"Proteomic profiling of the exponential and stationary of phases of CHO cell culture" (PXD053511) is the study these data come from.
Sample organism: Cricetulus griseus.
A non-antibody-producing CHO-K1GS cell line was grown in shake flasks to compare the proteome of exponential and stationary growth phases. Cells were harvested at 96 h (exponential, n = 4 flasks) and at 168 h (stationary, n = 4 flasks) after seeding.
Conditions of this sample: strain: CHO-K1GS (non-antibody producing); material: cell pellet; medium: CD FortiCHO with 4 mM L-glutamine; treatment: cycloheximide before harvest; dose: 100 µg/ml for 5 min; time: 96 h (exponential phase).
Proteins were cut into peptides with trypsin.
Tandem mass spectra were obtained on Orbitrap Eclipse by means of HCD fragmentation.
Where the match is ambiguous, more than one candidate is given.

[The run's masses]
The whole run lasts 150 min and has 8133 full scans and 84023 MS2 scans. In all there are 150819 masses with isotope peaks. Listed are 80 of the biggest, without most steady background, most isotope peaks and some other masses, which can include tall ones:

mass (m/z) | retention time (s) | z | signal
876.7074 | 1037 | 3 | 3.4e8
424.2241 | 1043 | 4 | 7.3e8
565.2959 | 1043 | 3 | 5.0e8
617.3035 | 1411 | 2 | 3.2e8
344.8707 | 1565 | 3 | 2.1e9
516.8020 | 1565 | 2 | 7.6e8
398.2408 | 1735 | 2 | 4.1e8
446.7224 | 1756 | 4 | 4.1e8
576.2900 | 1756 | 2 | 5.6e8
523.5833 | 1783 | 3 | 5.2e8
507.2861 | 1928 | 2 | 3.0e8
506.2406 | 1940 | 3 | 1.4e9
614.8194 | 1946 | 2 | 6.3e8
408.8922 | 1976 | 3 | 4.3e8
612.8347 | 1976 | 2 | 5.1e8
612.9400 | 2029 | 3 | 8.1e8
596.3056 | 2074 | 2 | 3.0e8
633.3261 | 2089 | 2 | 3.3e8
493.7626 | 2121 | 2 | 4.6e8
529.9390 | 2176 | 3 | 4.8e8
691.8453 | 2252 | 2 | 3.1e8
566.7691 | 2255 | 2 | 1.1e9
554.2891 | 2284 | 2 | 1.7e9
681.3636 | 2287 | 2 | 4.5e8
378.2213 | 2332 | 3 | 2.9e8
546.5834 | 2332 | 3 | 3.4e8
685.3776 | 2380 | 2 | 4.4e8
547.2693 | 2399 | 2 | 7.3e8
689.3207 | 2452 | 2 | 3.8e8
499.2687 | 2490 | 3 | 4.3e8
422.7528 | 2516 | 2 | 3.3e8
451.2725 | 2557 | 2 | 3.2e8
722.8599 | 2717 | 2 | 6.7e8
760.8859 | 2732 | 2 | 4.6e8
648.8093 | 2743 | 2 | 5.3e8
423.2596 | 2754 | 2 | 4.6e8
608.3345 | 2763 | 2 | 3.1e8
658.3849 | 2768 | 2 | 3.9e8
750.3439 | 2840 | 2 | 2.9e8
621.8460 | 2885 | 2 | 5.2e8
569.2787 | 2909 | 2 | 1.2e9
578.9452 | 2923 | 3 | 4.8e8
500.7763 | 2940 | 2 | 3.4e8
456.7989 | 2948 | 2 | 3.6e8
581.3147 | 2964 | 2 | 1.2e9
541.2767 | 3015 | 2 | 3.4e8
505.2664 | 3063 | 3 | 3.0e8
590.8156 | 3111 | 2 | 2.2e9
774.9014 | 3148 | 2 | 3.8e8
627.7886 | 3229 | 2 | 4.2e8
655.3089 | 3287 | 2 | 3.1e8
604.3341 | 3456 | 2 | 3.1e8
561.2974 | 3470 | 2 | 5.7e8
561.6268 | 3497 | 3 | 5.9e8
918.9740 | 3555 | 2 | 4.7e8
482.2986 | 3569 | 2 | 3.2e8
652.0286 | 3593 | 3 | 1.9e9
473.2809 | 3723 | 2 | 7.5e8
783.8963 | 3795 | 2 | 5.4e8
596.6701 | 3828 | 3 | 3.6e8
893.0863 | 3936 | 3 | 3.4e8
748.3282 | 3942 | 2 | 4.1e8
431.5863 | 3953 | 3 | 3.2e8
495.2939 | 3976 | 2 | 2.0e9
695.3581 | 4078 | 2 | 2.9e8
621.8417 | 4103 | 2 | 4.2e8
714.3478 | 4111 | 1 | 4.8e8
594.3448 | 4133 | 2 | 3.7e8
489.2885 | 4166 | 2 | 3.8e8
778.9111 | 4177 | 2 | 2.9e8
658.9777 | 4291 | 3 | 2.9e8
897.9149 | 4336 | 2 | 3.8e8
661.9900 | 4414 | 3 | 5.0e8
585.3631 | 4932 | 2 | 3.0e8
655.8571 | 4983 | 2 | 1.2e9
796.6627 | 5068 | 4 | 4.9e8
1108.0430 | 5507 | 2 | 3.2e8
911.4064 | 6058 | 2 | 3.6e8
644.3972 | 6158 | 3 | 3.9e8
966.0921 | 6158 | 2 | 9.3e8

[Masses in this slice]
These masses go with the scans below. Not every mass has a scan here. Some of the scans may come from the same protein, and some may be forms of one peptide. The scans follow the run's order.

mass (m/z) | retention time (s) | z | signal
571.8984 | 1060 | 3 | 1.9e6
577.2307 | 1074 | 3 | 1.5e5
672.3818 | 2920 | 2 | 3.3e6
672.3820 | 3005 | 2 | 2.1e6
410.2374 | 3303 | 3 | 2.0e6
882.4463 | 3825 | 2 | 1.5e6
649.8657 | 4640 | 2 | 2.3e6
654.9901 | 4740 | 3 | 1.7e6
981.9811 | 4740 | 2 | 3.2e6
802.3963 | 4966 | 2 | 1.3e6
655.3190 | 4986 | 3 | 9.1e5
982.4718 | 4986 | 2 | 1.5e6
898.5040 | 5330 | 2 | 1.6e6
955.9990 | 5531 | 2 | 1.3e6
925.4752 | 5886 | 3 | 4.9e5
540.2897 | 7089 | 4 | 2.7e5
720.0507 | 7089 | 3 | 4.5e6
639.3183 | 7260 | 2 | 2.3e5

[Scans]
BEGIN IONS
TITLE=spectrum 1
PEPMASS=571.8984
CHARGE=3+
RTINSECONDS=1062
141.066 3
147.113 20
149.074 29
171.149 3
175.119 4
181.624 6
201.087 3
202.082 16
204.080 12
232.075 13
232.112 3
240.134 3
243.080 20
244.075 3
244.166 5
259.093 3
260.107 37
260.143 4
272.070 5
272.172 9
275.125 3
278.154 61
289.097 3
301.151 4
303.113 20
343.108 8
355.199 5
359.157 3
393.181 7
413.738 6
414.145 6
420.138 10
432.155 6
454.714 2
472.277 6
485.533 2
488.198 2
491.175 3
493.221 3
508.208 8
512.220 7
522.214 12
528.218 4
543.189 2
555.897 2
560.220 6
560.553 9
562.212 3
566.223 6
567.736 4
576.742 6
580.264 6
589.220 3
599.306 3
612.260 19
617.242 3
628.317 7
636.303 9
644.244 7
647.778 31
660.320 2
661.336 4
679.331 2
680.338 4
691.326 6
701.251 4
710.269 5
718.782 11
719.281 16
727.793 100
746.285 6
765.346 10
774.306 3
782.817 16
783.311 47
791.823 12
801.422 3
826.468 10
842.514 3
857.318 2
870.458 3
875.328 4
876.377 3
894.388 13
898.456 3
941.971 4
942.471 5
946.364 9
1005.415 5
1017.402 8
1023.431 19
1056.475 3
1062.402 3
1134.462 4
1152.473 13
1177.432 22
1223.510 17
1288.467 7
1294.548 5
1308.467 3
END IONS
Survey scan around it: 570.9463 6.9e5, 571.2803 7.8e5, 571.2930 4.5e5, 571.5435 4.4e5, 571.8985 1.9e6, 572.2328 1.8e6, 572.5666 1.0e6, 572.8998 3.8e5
Ion assignments: 147.11 (y1 +K), 278.15 (y2 +M), 393.18 (y3 +D), 508.21 (y4 +D), 636.30 (y5 +K), 765.35 (y6 +E), 894.39 (y7 +E), 1023.43 (y8 +E), 512.22 (y8 2+), 1152.47 (y9 +E), 576.74 (y9 2+), 1223.51 (y10 +A), 612.26 (y10 2+), 1294.55 (y11 +A), 647.78 (y11 2+), 727.79 (y12 2+ +C[Carbamidomethyl]), 485.53 (y12 3+), 791.82 (y13 2+ +Q), 528.22 (y13 3+), 260.11 (b2 +MQ), 420.14 (b3 +C[Carbamidomethyl]), 491.18 (b4 +A), 562.21 (b5 +A), 260.14 (y2-H2O), 876.38 (y7-H2O), 1005.42 (y8-H2O), 1134.46 (y9-H2O), 567.74 (y9-H2O 2+), 719.28 (y12-NH3 2+), 782.82 (y13-H2O 2+), 783.31 (y13-NH3 2+), 243.08 (b2-NH3), 232.11 (a2), 566.22 (prec-NH3 3+), 201.09 (AE internal), 204.08 (C[Carbamidomethyl]A-CO internal), 232.08 (C[Carbamidomethyl]A internal), 259.09 (EE internal), 289.10 (QC[Carbamidomethyl] internal), 303.11 (C[Carbamidomethyl]AA internal), 359.16 (KDD internal), 432.16 (C[Carbamidomethyl]AAE internal), 488.20 (EKDD internal)
What it could be:
1) MQC[Carbamidomethyl]AAEEEEKDDMK (firm, 99%)

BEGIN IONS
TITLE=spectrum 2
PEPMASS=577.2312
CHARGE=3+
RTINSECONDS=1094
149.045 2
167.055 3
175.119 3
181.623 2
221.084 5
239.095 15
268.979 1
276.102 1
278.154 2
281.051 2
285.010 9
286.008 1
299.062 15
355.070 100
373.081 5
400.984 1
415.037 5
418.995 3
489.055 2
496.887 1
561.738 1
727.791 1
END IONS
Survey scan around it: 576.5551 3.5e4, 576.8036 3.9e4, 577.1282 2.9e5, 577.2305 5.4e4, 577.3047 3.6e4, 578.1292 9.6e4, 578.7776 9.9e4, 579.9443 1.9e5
Against scan 1, the neutral mass is about 16.00 Da heavier. Recurring here: scan 1's y2 and y12 2+. Shifted by that mass: that scan's b2 to 276.10.
Ion assignments: 278.15 (y2 +MK), 727.79 (y12 2+), 276.10 (b2 +M[Oxidation]Q)
What it could be:
1) M[Oxidation]QC[Carbamidomethyl]AAEEEEKDDMK (tentative, 60%)

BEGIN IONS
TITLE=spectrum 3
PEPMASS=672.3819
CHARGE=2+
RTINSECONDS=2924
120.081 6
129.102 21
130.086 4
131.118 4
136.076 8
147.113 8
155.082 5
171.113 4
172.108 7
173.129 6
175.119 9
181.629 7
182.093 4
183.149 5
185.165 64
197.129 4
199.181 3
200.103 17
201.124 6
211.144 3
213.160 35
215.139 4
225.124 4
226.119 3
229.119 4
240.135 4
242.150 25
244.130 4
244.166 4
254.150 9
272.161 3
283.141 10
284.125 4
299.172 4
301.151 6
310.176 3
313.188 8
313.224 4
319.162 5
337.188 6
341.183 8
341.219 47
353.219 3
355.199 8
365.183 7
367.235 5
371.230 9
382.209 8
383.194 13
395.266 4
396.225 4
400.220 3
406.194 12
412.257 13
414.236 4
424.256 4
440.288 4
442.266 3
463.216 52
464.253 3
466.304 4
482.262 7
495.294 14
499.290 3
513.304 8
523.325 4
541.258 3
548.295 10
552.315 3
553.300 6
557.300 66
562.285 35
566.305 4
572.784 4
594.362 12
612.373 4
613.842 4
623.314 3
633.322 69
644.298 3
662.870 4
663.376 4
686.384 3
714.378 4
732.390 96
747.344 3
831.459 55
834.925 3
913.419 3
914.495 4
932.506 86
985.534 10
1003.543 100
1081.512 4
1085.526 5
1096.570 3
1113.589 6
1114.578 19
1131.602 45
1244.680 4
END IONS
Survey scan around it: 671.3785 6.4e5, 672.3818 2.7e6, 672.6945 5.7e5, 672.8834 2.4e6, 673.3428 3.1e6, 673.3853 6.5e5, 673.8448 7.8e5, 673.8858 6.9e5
Ion assignments: 147.11 (y1 +K), 319.16 (y3 +GS[Formyl]), 406.19 (y4 +S), 463.22 (y5 +G), 562.29 (y6 +V), 633.32 (y7 +A), 732.39 (y8 +V), 831.46 (y9 +V), 932.51 (y10 +T), 1003.54 (y11 +A), 1131.60 (y12 +Q), 566.31 (y12 2+), 1244.68 (y13 +L), 213.16 (b2 +VL), 341.22 (b3 +Q), 412.26 (b4 +A), 513.30 (b5 +T), 612.37 (b6 +V), 129.10 (y1-H2O), 130.09 (y1-NH3), 244.13 (y2-H2O), 301.15 (y3-H2O), 714.38 (y8-H2O), 914.50 (y10-H2O), 985.53 (y11-H2O), 1113.59 (y12-H2O), 1114.58 (y12-NH3), 557.30 (y12-H2O 2+), 613.84 (y13-H2O 2+), 495.29 (b5-H2O), 594.36 (b6-H2O), 185.17 (a2), 313.22 (a3), 663.38 (prec-H2O 2+), 171.11 (VA internal), 172.11 (QA-CO internal), 173.13 (TV-CO internal), 200.10 (QA internal), 201.12 (TV internal), 242.15 (LQ internal), 254.15 (ATV-H2O internal), 272.16 (ATV internal), 313.19 (LQA internal), 371.23 (ATVV internal), 400.22 (QATV internal), 414.24 (LQAT internal)
What it could be:
1) VLQATVVAVGSGS[Formyl]K (good, 90%)

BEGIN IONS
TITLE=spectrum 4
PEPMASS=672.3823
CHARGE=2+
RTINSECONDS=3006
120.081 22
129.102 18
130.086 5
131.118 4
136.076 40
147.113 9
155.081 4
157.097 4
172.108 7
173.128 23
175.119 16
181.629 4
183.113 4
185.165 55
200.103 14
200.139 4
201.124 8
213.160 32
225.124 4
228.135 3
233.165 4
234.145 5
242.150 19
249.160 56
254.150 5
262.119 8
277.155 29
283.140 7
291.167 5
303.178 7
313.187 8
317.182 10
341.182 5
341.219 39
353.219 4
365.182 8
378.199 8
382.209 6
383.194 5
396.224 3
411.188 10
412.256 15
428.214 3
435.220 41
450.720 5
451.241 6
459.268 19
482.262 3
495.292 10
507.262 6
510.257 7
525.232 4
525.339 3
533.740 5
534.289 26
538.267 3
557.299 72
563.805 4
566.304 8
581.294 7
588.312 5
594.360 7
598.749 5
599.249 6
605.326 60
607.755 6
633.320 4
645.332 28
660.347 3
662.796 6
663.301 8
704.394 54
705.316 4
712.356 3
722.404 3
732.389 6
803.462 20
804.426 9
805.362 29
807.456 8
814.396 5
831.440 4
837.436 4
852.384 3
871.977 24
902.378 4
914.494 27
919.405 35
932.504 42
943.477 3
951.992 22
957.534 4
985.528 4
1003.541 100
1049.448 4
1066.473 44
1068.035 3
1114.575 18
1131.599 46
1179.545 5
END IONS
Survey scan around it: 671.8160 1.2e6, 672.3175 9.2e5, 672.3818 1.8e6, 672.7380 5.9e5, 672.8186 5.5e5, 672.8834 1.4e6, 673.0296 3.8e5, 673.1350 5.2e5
The same precursor as scan 3. A modification may sit on another residue here, which would move the fragments between the two sites. The peaks in common include that scan's b2, b3, b4, y1, y10, y11, y12 and y12 2+.
Ion assignments: 147.11 (y1 +K), 234.15 (y2 +S), 291.17 (y3 +G), 378.20 (y4 +S), 435.22 (y5 +G), 534.29 (y6 +V), 605.33 (y7 +A), 704.39 (y8 +V), 803.46 (y9 +V), 932.50 (y10 +T[Formyl]), 1003.54 (y11 +A), 1131.60 (y12 +Q), 566.30 (y12 2+), 213.16 (b2 +VL), 341.22 (b3 +Q), 412.26 (b4 +A), 129.10 (y1-H2O), 130.09 (y1-NH3), 914.49 (y10-H2O), 985.53 (y11-H2O), 1114.58 (y12-NH3), 557.30 (y12-H2O 2+), 722.40 (b7-NH3), 185.17 (a2), 157.10 (VG internal), 172.11 (QA-CO internal), 200.10 (QA internal), 228.14 (AVG internal), 242.15 (LQ internal), 313.19 (LQA internal), 428.21 (QAT[Formyl]V internal)
What it could be:
1) VLQAT[Formyl]VVAVGSGSK (good, 90%)

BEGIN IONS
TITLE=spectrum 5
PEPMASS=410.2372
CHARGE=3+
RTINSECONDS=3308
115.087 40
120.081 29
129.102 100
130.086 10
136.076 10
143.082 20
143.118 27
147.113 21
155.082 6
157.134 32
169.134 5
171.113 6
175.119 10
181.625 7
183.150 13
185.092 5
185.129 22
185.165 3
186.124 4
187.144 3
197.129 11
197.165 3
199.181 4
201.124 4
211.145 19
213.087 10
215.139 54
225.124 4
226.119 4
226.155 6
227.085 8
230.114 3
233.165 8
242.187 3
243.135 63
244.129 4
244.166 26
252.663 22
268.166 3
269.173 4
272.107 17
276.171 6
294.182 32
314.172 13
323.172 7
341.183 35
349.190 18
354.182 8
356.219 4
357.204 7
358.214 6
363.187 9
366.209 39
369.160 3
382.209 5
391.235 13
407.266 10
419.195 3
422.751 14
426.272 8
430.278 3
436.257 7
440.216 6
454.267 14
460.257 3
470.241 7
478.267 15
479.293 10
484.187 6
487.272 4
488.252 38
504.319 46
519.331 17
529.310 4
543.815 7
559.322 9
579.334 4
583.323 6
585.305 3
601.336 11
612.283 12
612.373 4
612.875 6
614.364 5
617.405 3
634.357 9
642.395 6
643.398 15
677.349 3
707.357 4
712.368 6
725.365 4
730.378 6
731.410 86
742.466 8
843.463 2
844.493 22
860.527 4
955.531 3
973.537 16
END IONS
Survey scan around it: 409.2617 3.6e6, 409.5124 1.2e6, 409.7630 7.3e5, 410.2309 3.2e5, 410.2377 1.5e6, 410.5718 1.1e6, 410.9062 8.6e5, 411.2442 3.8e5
Ion assignments: 147.11 (y1 +K), 244.17 (y2 +P), 391.24 (y3 +F), 519.33 (y4 +K), 634.36 (y5 +D), 731.41 (y6 +P), 366.21 (y6 2+), 844.49 (y7 +L), 422.75 (y7 2+), 973.54 (y8 +E), 487.27 (y8 2+), 543.82 (y9 2+ +I), 579.33 (y10 2+ +A), 143.08 (b2 +AA), 129.10 (y1-H2O), 130.09 (y1-NH3), 226.16 (y2-H2O), 357.20 (y6-H2O 2+), 955.53 (y8-H2O), 478.27 (y8-H2O 2+), 115.09 (a2), 314.17 (AIE internal), 341.18 (PDK internal), 356.22 (IEL internal), 454.27 (LPDK internal), 488.25 (PDKF internal), 585.31 (PDKFP internal), 120.08 (immonium F)
What it could be:
1) AAIELPDKFPK (firm, 99%)

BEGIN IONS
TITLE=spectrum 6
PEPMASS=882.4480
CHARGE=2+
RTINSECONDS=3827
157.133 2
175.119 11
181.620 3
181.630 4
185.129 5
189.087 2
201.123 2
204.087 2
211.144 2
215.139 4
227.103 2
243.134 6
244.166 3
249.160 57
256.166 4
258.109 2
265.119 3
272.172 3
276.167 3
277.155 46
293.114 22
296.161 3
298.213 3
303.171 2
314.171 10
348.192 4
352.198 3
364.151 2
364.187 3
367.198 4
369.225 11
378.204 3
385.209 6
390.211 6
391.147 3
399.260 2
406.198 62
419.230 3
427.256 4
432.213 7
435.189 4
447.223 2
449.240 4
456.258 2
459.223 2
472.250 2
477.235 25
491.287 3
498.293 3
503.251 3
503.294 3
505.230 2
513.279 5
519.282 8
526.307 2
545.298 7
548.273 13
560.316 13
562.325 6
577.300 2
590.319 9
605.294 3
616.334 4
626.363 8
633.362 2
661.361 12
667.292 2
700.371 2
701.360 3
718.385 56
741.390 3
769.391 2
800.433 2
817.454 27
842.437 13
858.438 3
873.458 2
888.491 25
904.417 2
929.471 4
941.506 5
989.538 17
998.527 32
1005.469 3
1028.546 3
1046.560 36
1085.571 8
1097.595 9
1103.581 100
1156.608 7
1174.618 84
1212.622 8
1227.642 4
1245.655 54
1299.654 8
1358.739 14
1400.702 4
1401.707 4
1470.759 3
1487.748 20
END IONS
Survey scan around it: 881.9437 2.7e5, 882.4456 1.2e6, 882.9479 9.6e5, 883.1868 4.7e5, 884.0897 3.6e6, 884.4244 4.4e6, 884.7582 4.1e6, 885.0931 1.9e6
Ion assignments: 175.12 (y1 +R), 272.17 (y2 +P), 369.23 (y3 +P), 456.26 (y4 +S), 513.28 (y5 +G), 626.36 (y6 +L), 741.39 (y7 +D), 842.44 (y8 +T), 941.51 (y9 +V), 998.53 (y10 +G), 1097.60 (y11 +V), 1212.62 (y12 +D), 1299.65 (y13 +S), 1400.70 (y14 +T), 1487.75 (y15 +S), 277.16 (b2 +YI), 364.19 (b3 +S), 667.29 (b6 +TSD), 352.20 (y3-NH3), 447.22 (b4-H2O), 249.16 (a2), 256.17 (VGV internal), 391.15 (STSD internal), 1401.71 (y14 M+1)
What it could be:
1) YISTSDVGVTDLGSPPR (firm, 99%)
Probable second peptide in the scan: IYELAAGGTAVGTGLNTR, charge 2, m/z 882.47; its peaks: 276.17 (y2), 390.21 (y3), 406.20 (b3), 503.29 (y4), 519.28 (b4), 560.32 (y5), 590.32 (b5), 661.36 (b6), 718.39 (y7), 817.45 (y8), 888.49 (y9), 989.54 (y10), 1046.56 (b11), 1103.58 (b12), 1174.62 (y13), 1245.66 (y14), 1358.74 (y15)

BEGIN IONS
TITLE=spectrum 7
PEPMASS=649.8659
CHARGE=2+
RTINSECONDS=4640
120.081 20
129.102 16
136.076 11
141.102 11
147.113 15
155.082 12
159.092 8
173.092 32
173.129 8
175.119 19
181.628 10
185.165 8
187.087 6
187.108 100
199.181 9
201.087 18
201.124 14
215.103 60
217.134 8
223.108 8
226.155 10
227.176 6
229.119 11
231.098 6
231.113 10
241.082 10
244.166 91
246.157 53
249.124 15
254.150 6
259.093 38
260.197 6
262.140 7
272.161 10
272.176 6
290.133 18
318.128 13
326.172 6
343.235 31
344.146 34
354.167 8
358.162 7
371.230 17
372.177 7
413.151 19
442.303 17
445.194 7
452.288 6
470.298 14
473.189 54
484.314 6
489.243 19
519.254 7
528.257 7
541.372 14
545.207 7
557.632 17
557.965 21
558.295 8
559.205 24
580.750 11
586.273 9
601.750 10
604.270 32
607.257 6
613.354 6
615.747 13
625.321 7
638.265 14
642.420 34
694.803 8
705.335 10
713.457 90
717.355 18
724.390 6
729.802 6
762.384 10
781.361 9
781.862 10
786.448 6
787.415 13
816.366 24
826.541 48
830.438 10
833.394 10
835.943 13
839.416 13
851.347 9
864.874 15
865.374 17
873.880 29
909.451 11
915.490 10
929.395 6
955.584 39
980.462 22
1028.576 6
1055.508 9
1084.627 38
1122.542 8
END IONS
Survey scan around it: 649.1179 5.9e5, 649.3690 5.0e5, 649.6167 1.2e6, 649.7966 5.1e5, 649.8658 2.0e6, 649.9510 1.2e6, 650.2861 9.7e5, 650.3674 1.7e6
Ion assignments: 147.11 (y1 +K), 244.17 (y2 +P), 343.24 (y3 +V), 442.30 (y4 +V), 541.37 (y5 +V), 642.42 (y6 +T), 713.46 (y7 +A), 826.54 (y8 +I), 955.58 (y9 +E), 1084.63 (y10 +E), 215.10 (b2 +DV), 344.15 (b3 +E), 473.19 (b4 +E), 586.27 (b5 +I), 129.10 (y1-H2O), 226.16 (y2-H2O), 839.42 (b8-H2O), 187.11 (a2), 445.19 (a4), 254.15 (ATV-H2O internal), 272.16 (ATV internal), 354.17 (EEI-H2O internal), 358.16 (VEE internal), 371.23 (ATVV internal), 372.18 (EEI internal)
What it could be:
1) DVEEIATVVVPK (firm, 99%)
Probable second peptide in the scan: MWFQWSEQR, charge 2, m/z 649.30; its peaks: 175.12 (y1), 318.13 (b2), 519.25 (y4), 705.34 (y5), 833.39 (y6), 980.46 (y7)

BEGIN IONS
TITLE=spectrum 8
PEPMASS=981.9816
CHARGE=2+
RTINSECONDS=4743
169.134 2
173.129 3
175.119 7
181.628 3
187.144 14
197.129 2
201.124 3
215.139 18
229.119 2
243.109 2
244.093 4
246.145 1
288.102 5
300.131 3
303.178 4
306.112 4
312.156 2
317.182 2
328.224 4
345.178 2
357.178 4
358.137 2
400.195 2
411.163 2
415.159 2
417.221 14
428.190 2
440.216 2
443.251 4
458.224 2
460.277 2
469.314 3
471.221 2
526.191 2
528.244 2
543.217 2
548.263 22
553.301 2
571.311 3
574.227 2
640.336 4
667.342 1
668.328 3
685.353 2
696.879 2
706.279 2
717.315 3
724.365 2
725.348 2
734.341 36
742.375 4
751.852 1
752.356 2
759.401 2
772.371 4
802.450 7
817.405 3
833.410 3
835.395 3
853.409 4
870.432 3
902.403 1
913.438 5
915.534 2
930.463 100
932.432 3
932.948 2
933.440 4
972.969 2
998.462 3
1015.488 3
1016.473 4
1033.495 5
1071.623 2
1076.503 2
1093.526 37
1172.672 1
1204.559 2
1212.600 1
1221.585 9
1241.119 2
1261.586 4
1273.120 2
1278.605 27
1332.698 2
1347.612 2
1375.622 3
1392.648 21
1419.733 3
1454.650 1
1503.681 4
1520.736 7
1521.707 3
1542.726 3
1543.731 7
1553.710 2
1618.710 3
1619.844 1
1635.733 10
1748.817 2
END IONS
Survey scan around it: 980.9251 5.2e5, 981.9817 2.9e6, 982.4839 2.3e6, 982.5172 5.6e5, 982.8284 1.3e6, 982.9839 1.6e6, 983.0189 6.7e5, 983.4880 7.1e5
Ion assignments: 175.12 (y1 +R), 303.18 (y2 +Q), 417.22 (y3 +N), 548.26 (y4 +M), 734.34 (y5 +W), 833.41 (y6 +V), 930.46 (y7 +P), 1093.53 (y8 +Y), 1221.59 (y9 +Q), 1278.61 (y10 +G), 1392.65 (y11 +N), 1635.73 (y13 +DQ), 1748.82 (y14 +L), 215.14 (b2 +TL), 328.22 (b3 +L), 443.25 (b4 +D), 571.31 (b5 +Q), 685.35 (b6 +N), 742.38 (b7 +G), 870.43 (b8 +Q), 1033.50 (b9 +Y), 400.20 (y3-NH3), 717.32 (y5-NH3), 913.44 (y7-NH3), 1076.50 (y8-NH3), 1204.56 (y9-NH3), 1261.59 (y10-NH3), 1375.62 (y11-NH3), 1503.68 (y12-NH3), 1618.71 (y13-NH3), 197.13 (b2-H2O), 553.30 (b5-H2O), 667.34 (b6-H2O), 668.33 (b6-NH3), 724.37 (b7-H2O), 725.35 (b7-NH3), 853.41 (b8-NH3), 1015.49 (b9-H2O), 1016.47 (b9-NH3), 1212.60 (b11-NH3), 187.14 (a2), 972.97 (prec-H2O 2+), 201.12 (LD-CO internal), 229.12 (LD internal), 243.11 (QN internal), 244.09 (DQ internal), 300.13 (QNG internal), 357.18 (LDQ internal), 358.14 (DQN internal), 415.16 (DQNG internal), 428.19 (QNGQ internal), 471.22 (LDQN internal)
What it could be:
1) TLLDQNGQYPVWMNQR (firm, 99%)
Probable second peptide in the scan: TSGVVTSC[Carbamidomethyl]TGVLPQLSMVK, charge 2, m/z 982.52; its peaks: 345.18 (b4), 802.45 (y7), 915.53 (y8), 1071.62 (y10), 1172.67 (y11), 1332.70 (y12), 1419.73 (y13), 1619.84 (y15)

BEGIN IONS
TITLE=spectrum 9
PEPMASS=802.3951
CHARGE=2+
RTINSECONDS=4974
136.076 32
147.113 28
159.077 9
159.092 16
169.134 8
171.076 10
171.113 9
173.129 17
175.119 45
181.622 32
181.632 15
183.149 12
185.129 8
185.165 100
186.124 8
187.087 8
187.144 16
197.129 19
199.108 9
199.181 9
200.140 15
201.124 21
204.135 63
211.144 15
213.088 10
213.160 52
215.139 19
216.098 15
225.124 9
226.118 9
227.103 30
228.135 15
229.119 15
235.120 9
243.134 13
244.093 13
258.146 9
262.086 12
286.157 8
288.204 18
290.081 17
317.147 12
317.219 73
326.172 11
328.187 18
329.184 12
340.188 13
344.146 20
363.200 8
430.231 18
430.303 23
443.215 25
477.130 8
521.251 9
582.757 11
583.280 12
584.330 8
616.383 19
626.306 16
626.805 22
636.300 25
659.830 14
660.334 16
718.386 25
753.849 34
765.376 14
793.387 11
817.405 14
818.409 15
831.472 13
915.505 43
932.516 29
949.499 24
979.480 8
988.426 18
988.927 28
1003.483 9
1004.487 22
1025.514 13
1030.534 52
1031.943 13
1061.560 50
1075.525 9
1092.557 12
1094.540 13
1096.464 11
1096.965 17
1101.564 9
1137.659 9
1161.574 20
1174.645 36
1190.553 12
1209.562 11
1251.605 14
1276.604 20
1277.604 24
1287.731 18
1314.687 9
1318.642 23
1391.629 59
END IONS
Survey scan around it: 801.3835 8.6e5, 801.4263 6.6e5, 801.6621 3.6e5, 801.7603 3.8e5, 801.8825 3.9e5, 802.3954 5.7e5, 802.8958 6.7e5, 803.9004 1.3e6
Ion assignments: 147.11 (y1 +K), 204.14 (y2 +G), 317.22 (y3 +L), 430.30 (y4 +I), 616.38 (y5 +W), 915.51 (y8 +GNQ), 1030.53 (y9 +D), 1161.57 (y10 +M), 1276.60 (y11 +D), 1391.63 (y12 +D), 213.16 (b2 +VL), 328.19 (b3 +D), 443.22 (b4 +D), 186.12 (y2-H2O), 185.17 (a2), 793.39 (prec-H2O 2+), 344.15 (LDD internal), 477.13 (DDMD internal), 159.09 (immonium W), 1277.60 (y11 M+1)
What it could be:
1) VLDDMDGNQWILGK (firm, 99%)

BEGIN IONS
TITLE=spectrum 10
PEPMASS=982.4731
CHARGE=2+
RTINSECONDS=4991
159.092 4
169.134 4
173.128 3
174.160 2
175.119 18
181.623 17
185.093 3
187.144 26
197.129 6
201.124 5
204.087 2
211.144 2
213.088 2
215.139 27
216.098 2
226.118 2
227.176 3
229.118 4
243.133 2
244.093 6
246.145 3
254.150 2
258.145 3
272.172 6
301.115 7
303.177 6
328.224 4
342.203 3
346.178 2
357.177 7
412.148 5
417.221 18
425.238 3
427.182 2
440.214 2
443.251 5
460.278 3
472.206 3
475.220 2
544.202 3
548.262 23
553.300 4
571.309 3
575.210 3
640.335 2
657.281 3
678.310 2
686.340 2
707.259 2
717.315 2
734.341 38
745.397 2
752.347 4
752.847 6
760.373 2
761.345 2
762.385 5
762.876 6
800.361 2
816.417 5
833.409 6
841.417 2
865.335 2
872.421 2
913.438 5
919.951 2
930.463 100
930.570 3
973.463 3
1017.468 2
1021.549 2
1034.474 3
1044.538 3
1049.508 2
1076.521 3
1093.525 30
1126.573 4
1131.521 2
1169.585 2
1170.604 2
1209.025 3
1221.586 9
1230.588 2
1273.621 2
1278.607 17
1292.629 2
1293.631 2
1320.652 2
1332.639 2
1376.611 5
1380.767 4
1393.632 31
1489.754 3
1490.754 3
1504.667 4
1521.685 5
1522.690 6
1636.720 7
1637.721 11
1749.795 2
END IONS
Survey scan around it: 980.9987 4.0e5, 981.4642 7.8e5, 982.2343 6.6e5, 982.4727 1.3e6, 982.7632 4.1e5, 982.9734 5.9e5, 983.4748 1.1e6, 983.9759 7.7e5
Compared with scan 8, the neutral mass is about 0.98 Da heavier. Shared peaks include that scan's y3, y4, y5, y6, y7, y8, y9 and y10. Moved by the same mass: scan 8's b6 to 686.34, b9 to 1034.47, y11 to 1393.63, y13 to 1636.72, y14 to 1749.80.
Ion assignments: 175.12 (y1 +R), 303.18 (y2 +Q), 417.22 (y3 +N), 548.26 (y4 +M), 734.34 (y5 +W), 833.41 (y6 +V), 930.46 (y7 +P), 1093.53 (y8 +Y), 1221.59 (y9 +Q), 1278.61 (y10 +G), 1393.63 (y11 +N[Deamidated]), 1521.69 (y12 +Q), 761.35 (y12 2+), 1636.72 (y13 +D), 1749.80 (y14 +L), 215.14 (b2 +TL), 328.22 (b3 +L), 443.25 (b4 +D), 571.31 (b5 +Q), 686.34 (b6 +N[Deamidated]), 1034.47 (b9 +GQY), 717.32 (y5-NH3), 913.44 (y7-NH3), 1376.61 (y11-NH3), 1504.67 (y12-NH3), 197.13 (b2-H2O), 425.24 (b4-H2O), 553.30 (b5-H2O), 187.14 (a2), 973.46 (prec-H2O 2+), 201.12 (LD-CO internal), 216.10 (DQ-CO internal), 227.18 (LL internal), 229.12 (LD internal), 244.09 (DQ internal), 301.12 (QN[Deamidated]G internal), 342.20 (LLD internal), 357.18 (LDQ internal), 472.21 (LDQN[Deamidated] internal), 159.09 (immonium W), 1522.69 (y12 M+1), 1637.72 (y13 M+1)
What it could be:
1) TLLDQN[Deamidated]GQYPVWMNQR (firm, 99%)

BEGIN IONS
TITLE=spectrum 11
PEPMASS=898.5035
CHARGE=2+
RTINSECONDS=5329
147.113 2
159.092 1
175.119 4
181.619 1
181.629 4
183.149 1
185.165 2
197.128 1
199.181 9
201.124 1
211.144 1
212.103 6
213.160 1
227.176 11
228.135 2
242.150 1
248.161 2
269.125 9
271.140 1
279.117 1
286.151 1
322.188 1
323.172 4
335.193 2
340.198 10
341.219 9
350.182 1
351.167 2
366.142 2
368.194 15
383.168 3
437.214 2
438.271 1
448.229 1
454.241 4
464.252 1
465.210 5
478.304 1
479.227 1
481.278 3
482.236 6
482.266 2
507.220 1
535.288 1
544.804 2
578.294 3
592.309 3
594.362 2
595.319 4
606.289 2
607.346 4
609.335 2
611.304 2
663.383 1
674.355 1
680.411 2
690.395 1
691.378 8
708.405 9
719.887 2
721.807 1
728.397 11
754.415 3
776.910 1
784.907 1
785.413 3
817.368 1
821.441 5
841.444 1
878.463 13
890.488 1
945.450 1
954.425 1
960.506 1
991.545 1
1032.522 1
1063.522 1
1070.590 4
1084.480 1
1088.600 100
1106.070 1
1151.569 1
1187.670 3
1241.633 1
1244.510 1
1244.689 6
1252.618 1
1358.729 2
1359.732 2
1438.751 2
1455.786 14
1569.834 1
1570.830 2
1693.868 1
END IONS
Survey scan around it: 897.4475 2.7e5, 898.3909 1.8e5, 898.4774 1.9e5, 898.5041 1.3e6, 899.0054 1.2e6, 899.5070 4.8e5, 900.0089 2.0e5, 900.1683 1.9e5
Ion assignments: 147.11 (y1 +K), 248.16 (y2 +T), 335.19 (y3 +S), 482.27 (y4 +F), 611.30 (y5 +E), 821.44 (y7 +PL), 878.46 (y8 +G), 991.55 (y9 +L), 1088.60 (y10 +P), 544.80 (y10 2+), 1187.67 (y11 +V), 1244.69 (y12 +G), 1358.73 (y13 +N), 1455.79 (y14 +P), 728.40 (y14 2+), 1569.83 (y15 +N), 785.41 (y15 2+), 227.18 (b2 +IL), 341.22 (b3 +N), 438.27 (b4 +P), 609.34 (b6 +NG), 708.41 (b7 +V), 464.25 (y4-H2O), 1070.59 (y10-H2O), 1438.75 (y14-NH3), 719.89 (y14-NH3 2+), 776.91 (y15-NH3 2+), 535.29 (b5-NH3), 592.31 (b6-NH3), 690.40 (b7-H2O), 691.38 (b7-NH3), 199.18 (a2), 680.41 (a7), 183.15 (PL-CO internal), 197.13 (VP internal), 211.14 (PL internal), 212.10 (NP internal), 228.14 (LN internal), 269.13 (PNG internal), 271.14 (NGV internal), 368.19 (PNGV internal), 383.17 (NPNG internal), 478.30 (PLGPL internal), 607.35 (PLGPLE internal), 1359.73 (y13 M+1), 1570.83 (y15 M+1)
What it could be:
1) ILNPNGVPLGPLEFSTK (firm, 99%)

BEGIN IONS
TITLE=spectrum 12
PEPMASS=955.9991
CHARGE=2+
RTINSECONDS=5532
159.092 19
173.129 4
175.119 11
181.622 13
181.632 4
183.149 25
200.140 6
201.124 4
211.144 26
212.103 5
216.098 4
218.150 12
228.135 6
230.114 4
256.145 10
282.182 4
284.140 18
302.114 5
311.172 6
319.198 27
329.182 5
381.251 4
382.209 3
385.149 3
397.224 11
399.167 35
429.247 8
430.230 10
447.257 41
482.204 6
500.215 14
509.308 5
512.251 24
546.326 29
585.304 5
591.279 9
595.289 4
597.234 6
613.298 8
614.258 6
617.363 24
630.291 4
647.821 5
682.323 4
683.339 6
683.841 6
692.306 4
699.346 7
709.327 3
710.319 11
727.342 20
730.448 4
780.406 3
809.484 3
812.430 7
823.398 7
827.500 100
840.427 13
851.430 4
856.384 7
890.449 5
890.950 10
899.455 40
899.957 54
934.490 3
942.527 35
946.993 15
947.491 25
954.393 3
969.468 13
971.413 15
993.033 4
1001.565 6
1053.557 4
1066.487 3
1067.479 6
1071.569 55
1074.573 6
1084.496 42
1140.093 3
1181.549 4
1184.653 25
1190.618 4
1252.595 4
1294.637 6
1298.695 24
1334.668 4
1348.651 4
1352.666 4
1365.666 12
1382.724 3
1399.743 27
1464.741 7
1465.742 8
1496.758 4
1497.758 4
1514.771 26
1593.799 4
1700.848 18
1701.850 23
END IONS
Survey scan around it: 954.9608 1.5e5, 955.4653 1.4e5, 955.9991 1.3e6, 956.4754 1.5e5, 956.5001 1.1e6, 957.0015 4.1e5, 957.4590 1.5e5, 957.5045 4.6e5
Ion assignments: 218.15 (y2 +AK), 319.20 (y3 +T), 447.26 (y4 +Q), 546.33 (y5 +V), 617.36 (y6 +A), 730.45 (y7 +L), 827.50 (y8 +P), 942.53 (y9 +D), 1071.57 (y10 +E), 1184.65 (y11 +L), 1298.70 (y12 +N), 1399.74 (y13 +T), 1514.77 (y14 +D), 1700.85 (y15 +W), 899.46 (y16 2+ +P), 211.14 (b2 +LP), 397.22 (b3 +W), 512.25 (b4 +D), 613.30 (b5 +T), 727.34 (b6 +N), 840.43 (b7 +L), 969.47 (b8 +E), 1084.50 (b9 +D), 1181.55 (b10 +P), 1294.64 (b11 +L), 1365.67 (b12 +A), 1464.74 (b13 +V), 200.14 (y2-H2O), 201.12 (y2-NH3), 429.25 (y4-H2O), 430.23 (y4-NH3), 809.48 (y8-H2O), 1053.56 (y10-H2O), 1382.72 (y13-NH3), 1496.76 (y14-H2O), 1497.76 (y14-NH3), 890.45 (y16-H2O 2+), 890.95 (y16-NH3 2+), 595.29 (b5-H2O), 709.33 (b6-H2O), 710.32 (b6-NH3), 823.40 (b7-NH3), 1066.49 (b9-H2O), 1067.48 (b9-NH3), 1348.65 (b12-NH3), 183.15 (a2), 585.30 (a5), 699.35 (a6), 812.43 (a7), 946.99 (prec-H2O 2+), 947.49 (prec-NH3 2+), 212.10 (QT-H2O internal), 216.10 (TN internal), 228.14 (NL internal), 230.11 (QT internal), 256.15 (PW-CO internal), 282.18 (PLA internal), 284.14 (PW internal), 302.11 (WD internal), 311.17 (TNL-H2O internal), 329.18 (TNL internal), 381.25 (PLAV internal), 399.17 (PWD internal), 500.22 (PWDT internal), 509.31 (PLAVQ internal), 614.26 (PWDTN internal), 159.09 (immonium W), 899.96 (y16 2+ M+1), 1465.74 (b13 M+1), 1701.85 (y15 M+1)
What it could be:
1) LPWDTNLEDPLAVQTAK (firm, 99%)

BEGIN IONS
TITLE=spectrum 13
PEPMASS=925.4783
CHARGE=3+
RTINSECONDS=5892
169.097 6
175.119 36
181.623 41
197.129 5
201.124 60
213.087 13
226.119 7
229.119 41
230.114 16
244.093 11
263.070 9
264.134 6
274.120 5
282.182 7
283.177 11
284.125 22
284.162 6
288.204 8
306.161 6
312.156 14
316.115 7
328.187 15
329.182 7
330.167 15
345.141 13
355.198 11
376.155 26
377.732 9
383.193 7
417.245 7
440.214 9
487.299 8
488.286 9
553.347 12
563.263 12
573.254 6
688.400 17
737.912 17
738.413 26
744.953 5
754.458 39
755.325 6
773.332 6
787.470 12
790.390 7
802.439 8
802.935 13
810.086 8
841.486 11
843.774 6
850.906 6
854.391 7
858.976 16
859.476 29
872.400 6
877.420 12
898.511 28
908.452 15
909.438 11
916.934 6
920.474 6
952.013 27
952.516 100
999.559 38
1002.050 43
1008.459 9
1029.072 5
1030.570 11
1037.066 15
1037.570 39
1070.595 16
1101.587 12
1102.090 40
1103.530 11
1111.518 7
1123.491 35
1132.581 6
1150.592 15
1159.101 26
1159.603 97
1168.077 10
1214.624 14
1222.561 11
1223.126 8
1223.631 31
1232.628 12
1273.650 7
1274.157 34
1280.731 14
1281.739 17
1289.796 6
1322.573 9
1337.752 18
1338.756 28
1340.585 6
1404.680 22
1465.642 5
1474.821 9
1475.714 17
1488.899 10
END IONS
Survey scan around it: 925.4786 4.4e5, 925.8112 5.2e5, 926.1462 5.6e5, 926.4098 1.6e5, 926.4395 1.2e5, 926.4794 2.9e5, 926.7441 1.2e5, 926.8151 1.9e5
Ion assignments: 175.12 (y1 +R), 487.30 (y5), 754.46 (y8 +PAV), 377.73 (y8 2+), 841.49 (y9 +S), 898.51 (y10 +G), 999.56 (y11 +T), 1070.60 (y12 +A), 1280.73 (y14 +PL), 1337.75 (y15 +G), 1474.82 (y16 +H), 737.91 (y16 2+), 802.44 (y17 2+ +E), 858.98 (y18 2+ +L), 952.01 (y19 2+ +W), 1037.07 (y21 2+ +AV), 1101.59 (y22 2+ +E), 1159.10 (y23 2+ +D), 1223.13 (y24 2+ +Q), 1273.65 (y25 2+ +T), 229.12 (b2 +DL), 330.17 (b3 +T), 573.25 (b5 +QD), 773.33 (b7 +EA), 872.40 (b8 +V), 1150.59 (y23-NH3 2+), 1214.62 (y24-NH3 2+), 312.16 (b3-H2O), 440.21 (b4-H2O), 755.33 (b7-H2O), 854.39 (b8-H2O), 201.12 (a2), 230.11 (ATG internal), 282.18 (PLA internal), 316.12 (DEA internal), 345.14 (TQD internal), 355.20 (SPAV internal), 738.41 (y16 2+ M+1), 802.94 (y17 2+ M+1), 859.48 (y18 2+ M+1), 1281.74 (y14 M+1), 1338.76 (y15 M+1)
What it could be:
1) DLTQDEAVWLEHGPLATGSPAVVAAAR (firm, 99%)

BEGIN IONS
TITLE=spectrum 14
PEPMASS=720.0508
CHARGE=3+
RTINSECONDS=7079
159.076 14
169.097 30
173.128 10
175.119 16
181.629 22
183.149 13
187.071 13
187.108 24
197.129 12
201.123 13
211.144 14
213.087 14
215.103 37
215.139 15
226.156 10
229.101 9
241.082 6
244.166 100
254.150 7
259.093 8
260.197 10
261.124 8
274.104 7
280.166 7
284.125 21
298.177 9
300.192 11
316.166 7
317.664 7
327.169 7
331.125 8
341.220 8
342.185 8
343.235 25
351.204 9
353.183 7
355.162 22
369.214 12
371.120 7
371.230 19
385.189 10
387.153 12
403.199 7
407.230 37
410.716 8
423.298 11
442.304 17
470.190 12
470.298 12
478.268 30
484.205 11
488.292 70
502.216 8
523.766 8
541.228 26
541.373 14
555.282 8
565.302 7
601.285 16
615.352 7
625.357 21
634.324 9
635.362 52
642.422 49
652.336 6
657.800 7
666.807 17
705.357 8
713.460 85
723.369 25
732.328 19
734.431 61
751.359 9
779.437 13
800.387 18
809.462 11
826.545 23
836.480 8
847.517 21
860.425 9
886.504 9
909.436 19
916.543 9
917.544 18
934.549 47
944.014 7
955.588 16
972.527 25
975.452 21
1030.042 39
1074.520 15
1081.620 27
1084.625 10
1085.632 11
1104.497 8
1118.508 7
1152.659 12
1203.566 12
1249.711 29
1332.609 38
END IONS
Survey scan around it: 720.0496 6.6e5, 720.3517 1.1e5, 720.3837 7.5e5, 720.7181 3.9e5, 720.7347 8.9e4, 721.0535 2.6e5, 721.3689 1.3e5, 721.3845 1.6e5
Against scan 7, this peptide measures about 859.41 Da heavier. Recurring here: scan 7's y3, y4, y5, y6, y7, y8, y9 and y10. Shifted by that mass: scan 7's b2 to 1074.52 (b10 here), b3 to 1203.57 (b11 here), b4 to 1332.61 (b12 here).
Ion assignments: 244.17 (y2 +PK), 343.24 (y3 +V), 442.30 (y4 +V), 541.37 (y5 +V), 642.42 (y6 +T), 713.46 (y7 +A), 826.55 (y8 +I), 955.59 (y9 +E), 1084.63 (y10 +E), 779.44 (y14 2+), 886.50 (y16 2+ +TI), 944.01 (y17 2+ +D), 972.53 (y18 2+ +G), 1030.04 (y19 2+ +D), 215.10 (b2 +VD), 387.15 (b4 +GD), 601.29 (b6 +TI), 732.33 (b7 +M), 860.43 (b8 +K), 975.45 (b9 +D), 1074.52 (b10 +V), 1203.57 (b11 +E), 1332.61 (b12 +E), 666.81 (b12 2+), 226.16 (y2-H2O), 470.19 (b5-H2O), 657.80 (b12-H2O 2+), 800.39 (b15-H2O 2+), 187.11 (a2), 274.10 (GDT internal), 300.19 (TVV internal), 371.23 (ATVV internal), 1085.63 (y10 M+1)
What it could be:
1) VDGDTIMKDVEEIATVVVPK (firm, 99%)

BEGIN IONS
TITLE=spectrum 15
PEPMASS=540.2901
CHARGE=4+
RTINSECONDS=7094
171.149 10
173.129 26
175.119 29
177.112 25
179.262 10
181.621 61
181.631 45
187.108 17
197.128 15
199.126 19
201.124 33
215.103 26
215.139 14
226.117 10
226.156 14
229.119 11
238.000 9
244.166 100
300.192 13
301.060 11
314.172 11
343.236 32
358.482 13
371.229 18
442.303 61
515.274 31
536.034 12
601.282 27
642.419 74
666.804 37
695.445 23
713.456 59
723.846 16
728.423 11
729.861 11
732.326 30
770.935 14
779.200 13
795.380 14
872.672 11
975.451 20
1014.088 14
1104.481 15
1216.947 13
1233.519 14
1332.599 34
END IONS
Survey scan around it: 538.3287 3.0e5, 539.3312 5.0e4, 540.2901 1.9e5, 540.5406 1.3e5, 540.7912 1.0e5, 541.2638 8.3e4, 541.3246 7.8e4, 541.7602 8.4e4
The same neutral mass as scan 14, in a different charge state and at about the same time. The peaks in common include that scan's b9, b12, b12 2+, y2, y3, y4, y6 and y7.
Ion assignments: 244.17 (y2 +PK), 343.24 (y3 +V), 442.30 (y4 +V), 642.42 (y6 +TV), 713.46 (y7 +A), 215.10 (b2 +VD), 601.28 (b6), 732.33 (b7 +M), 975.45 (b9 +KD), 1332.60 (b12 +VEE), 666.80 (b12 2+), 226.16 (y2-H2O), 695.45 (y7-H2O), 187.11 (a2), 536.03 (prec-NH3 4+), 173.13 (TV-CO internal), 197.13 (VP internal), 201.12 (TV internal), 215.14 (TI internal), 229.12 (VE internal), 300.19 (TVV internal), 314.17 (EIA internal), 371.23 (ATVV internal)
What it could be:
1) VDGDTIMKDVEEIATVVVPK (firm, 99%)

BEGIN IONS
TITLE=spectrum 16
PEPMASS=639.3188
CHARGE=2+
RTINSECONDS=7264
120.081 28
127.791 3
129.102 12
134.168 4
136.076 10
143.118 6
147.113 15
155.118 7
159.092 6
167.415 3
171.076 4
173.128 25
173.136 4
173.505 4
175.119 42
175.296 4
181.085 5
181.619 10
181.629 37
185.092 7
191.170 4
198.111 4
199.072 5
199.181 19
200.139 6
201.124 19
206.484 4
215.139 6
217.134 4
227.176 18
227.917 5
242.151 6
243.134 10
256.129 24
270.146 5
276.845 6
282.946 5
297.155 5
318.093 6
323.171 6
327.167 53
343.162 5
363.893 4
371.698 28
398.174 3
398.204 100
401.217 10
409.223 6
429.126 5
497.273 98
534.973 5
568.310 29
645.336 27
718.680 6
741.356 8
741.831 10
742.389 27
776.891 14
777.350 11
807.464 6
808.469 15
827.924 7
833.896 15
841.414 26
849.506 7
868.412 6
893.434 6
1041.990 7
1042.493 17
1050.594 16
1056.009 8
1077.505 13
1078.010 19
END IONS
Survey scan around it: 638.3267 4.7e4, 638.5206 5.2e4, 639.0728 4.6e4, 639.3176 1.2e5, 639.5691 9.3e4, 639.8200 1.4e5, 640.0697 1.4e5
Ion assignments: no ion series assigned
What it could be: no reliable match

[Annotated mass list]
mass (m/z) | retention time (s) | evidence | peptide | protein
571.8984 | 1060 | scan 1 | MQC[Carbamidomethyl]AAEEEEKDDMK | Llph
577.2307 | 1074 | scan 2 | M[Oxidation]QC[Carbamidomethyl]AAEEEEKDDMK (uncertain) | Llph, if the peptide is right
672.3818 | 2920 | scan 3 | VLQATVVAVGSGS[Formyl]K | 10 kDa heat shock protein, mitochondrial (A0A061ID29)
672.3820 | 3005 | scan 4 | VLQAT[Formyl]VVAVGSGSK | 10 kDa heat shock protein, mitochondrial (A0A061ID29)
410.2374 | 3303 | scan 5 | AAIELPDKFPK | Vrk2
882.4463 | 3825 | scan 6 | YISTSDVGVTDLGSPPR | Vrk2
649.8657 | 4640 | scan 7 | DVEEIATVVVPK | Llph
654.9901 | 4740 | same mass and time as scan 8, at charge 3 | TLLDQNGQYPVWMNQR | Llph
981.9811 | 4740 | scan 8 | TLLDQNGQYPVWMNQR | Llph
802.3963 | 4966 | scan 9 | VLDDMDGNQWILGK | Vrk2
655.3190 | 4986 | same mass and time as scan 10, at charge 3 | TLLDQN[Deamidated]GQYPVWMNQR | Llph
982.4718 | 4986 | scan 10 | TLLDQN[Deamidated]GQYPVWMNQR | Llph
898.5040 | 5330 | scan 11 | ILNPNGVPLGPLEFSTK | Vrk2
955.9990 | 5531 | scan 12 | LPWDTNLEDPLAVQTAK | Vrk2
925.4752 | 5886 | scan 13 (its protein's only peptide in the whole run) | DLTQDEAVWLEHGPLATGSPAVVAAAR | Mpg (rests on one peptide)
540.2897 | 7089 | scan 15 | VDGDTIMKDVEEIATVVVPK | Llph
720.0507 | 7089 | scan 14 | VDGDTIMKDVEEIATVVVPK | Llph
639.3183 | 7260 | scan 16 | unknown | -

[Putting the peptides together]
- Scans 1, 7, 8, 10, 14 and 15: 4 peptides of Protein LLP homolog (Llph, G3GY09). These scans cover residues 35-54, 60-73 and 84-99 of its 125 residues. Scan 2 may belong here too.
- Scans 5, 6, 9, 11 and 12: 5 peptides of Serine/threonine-protein kinase VRK2 (Vrk2, A0A9J7J6E9). These scans cover residues 20-33, 249-265, 313-329, 352-362 and 449-465 of its 504 residues.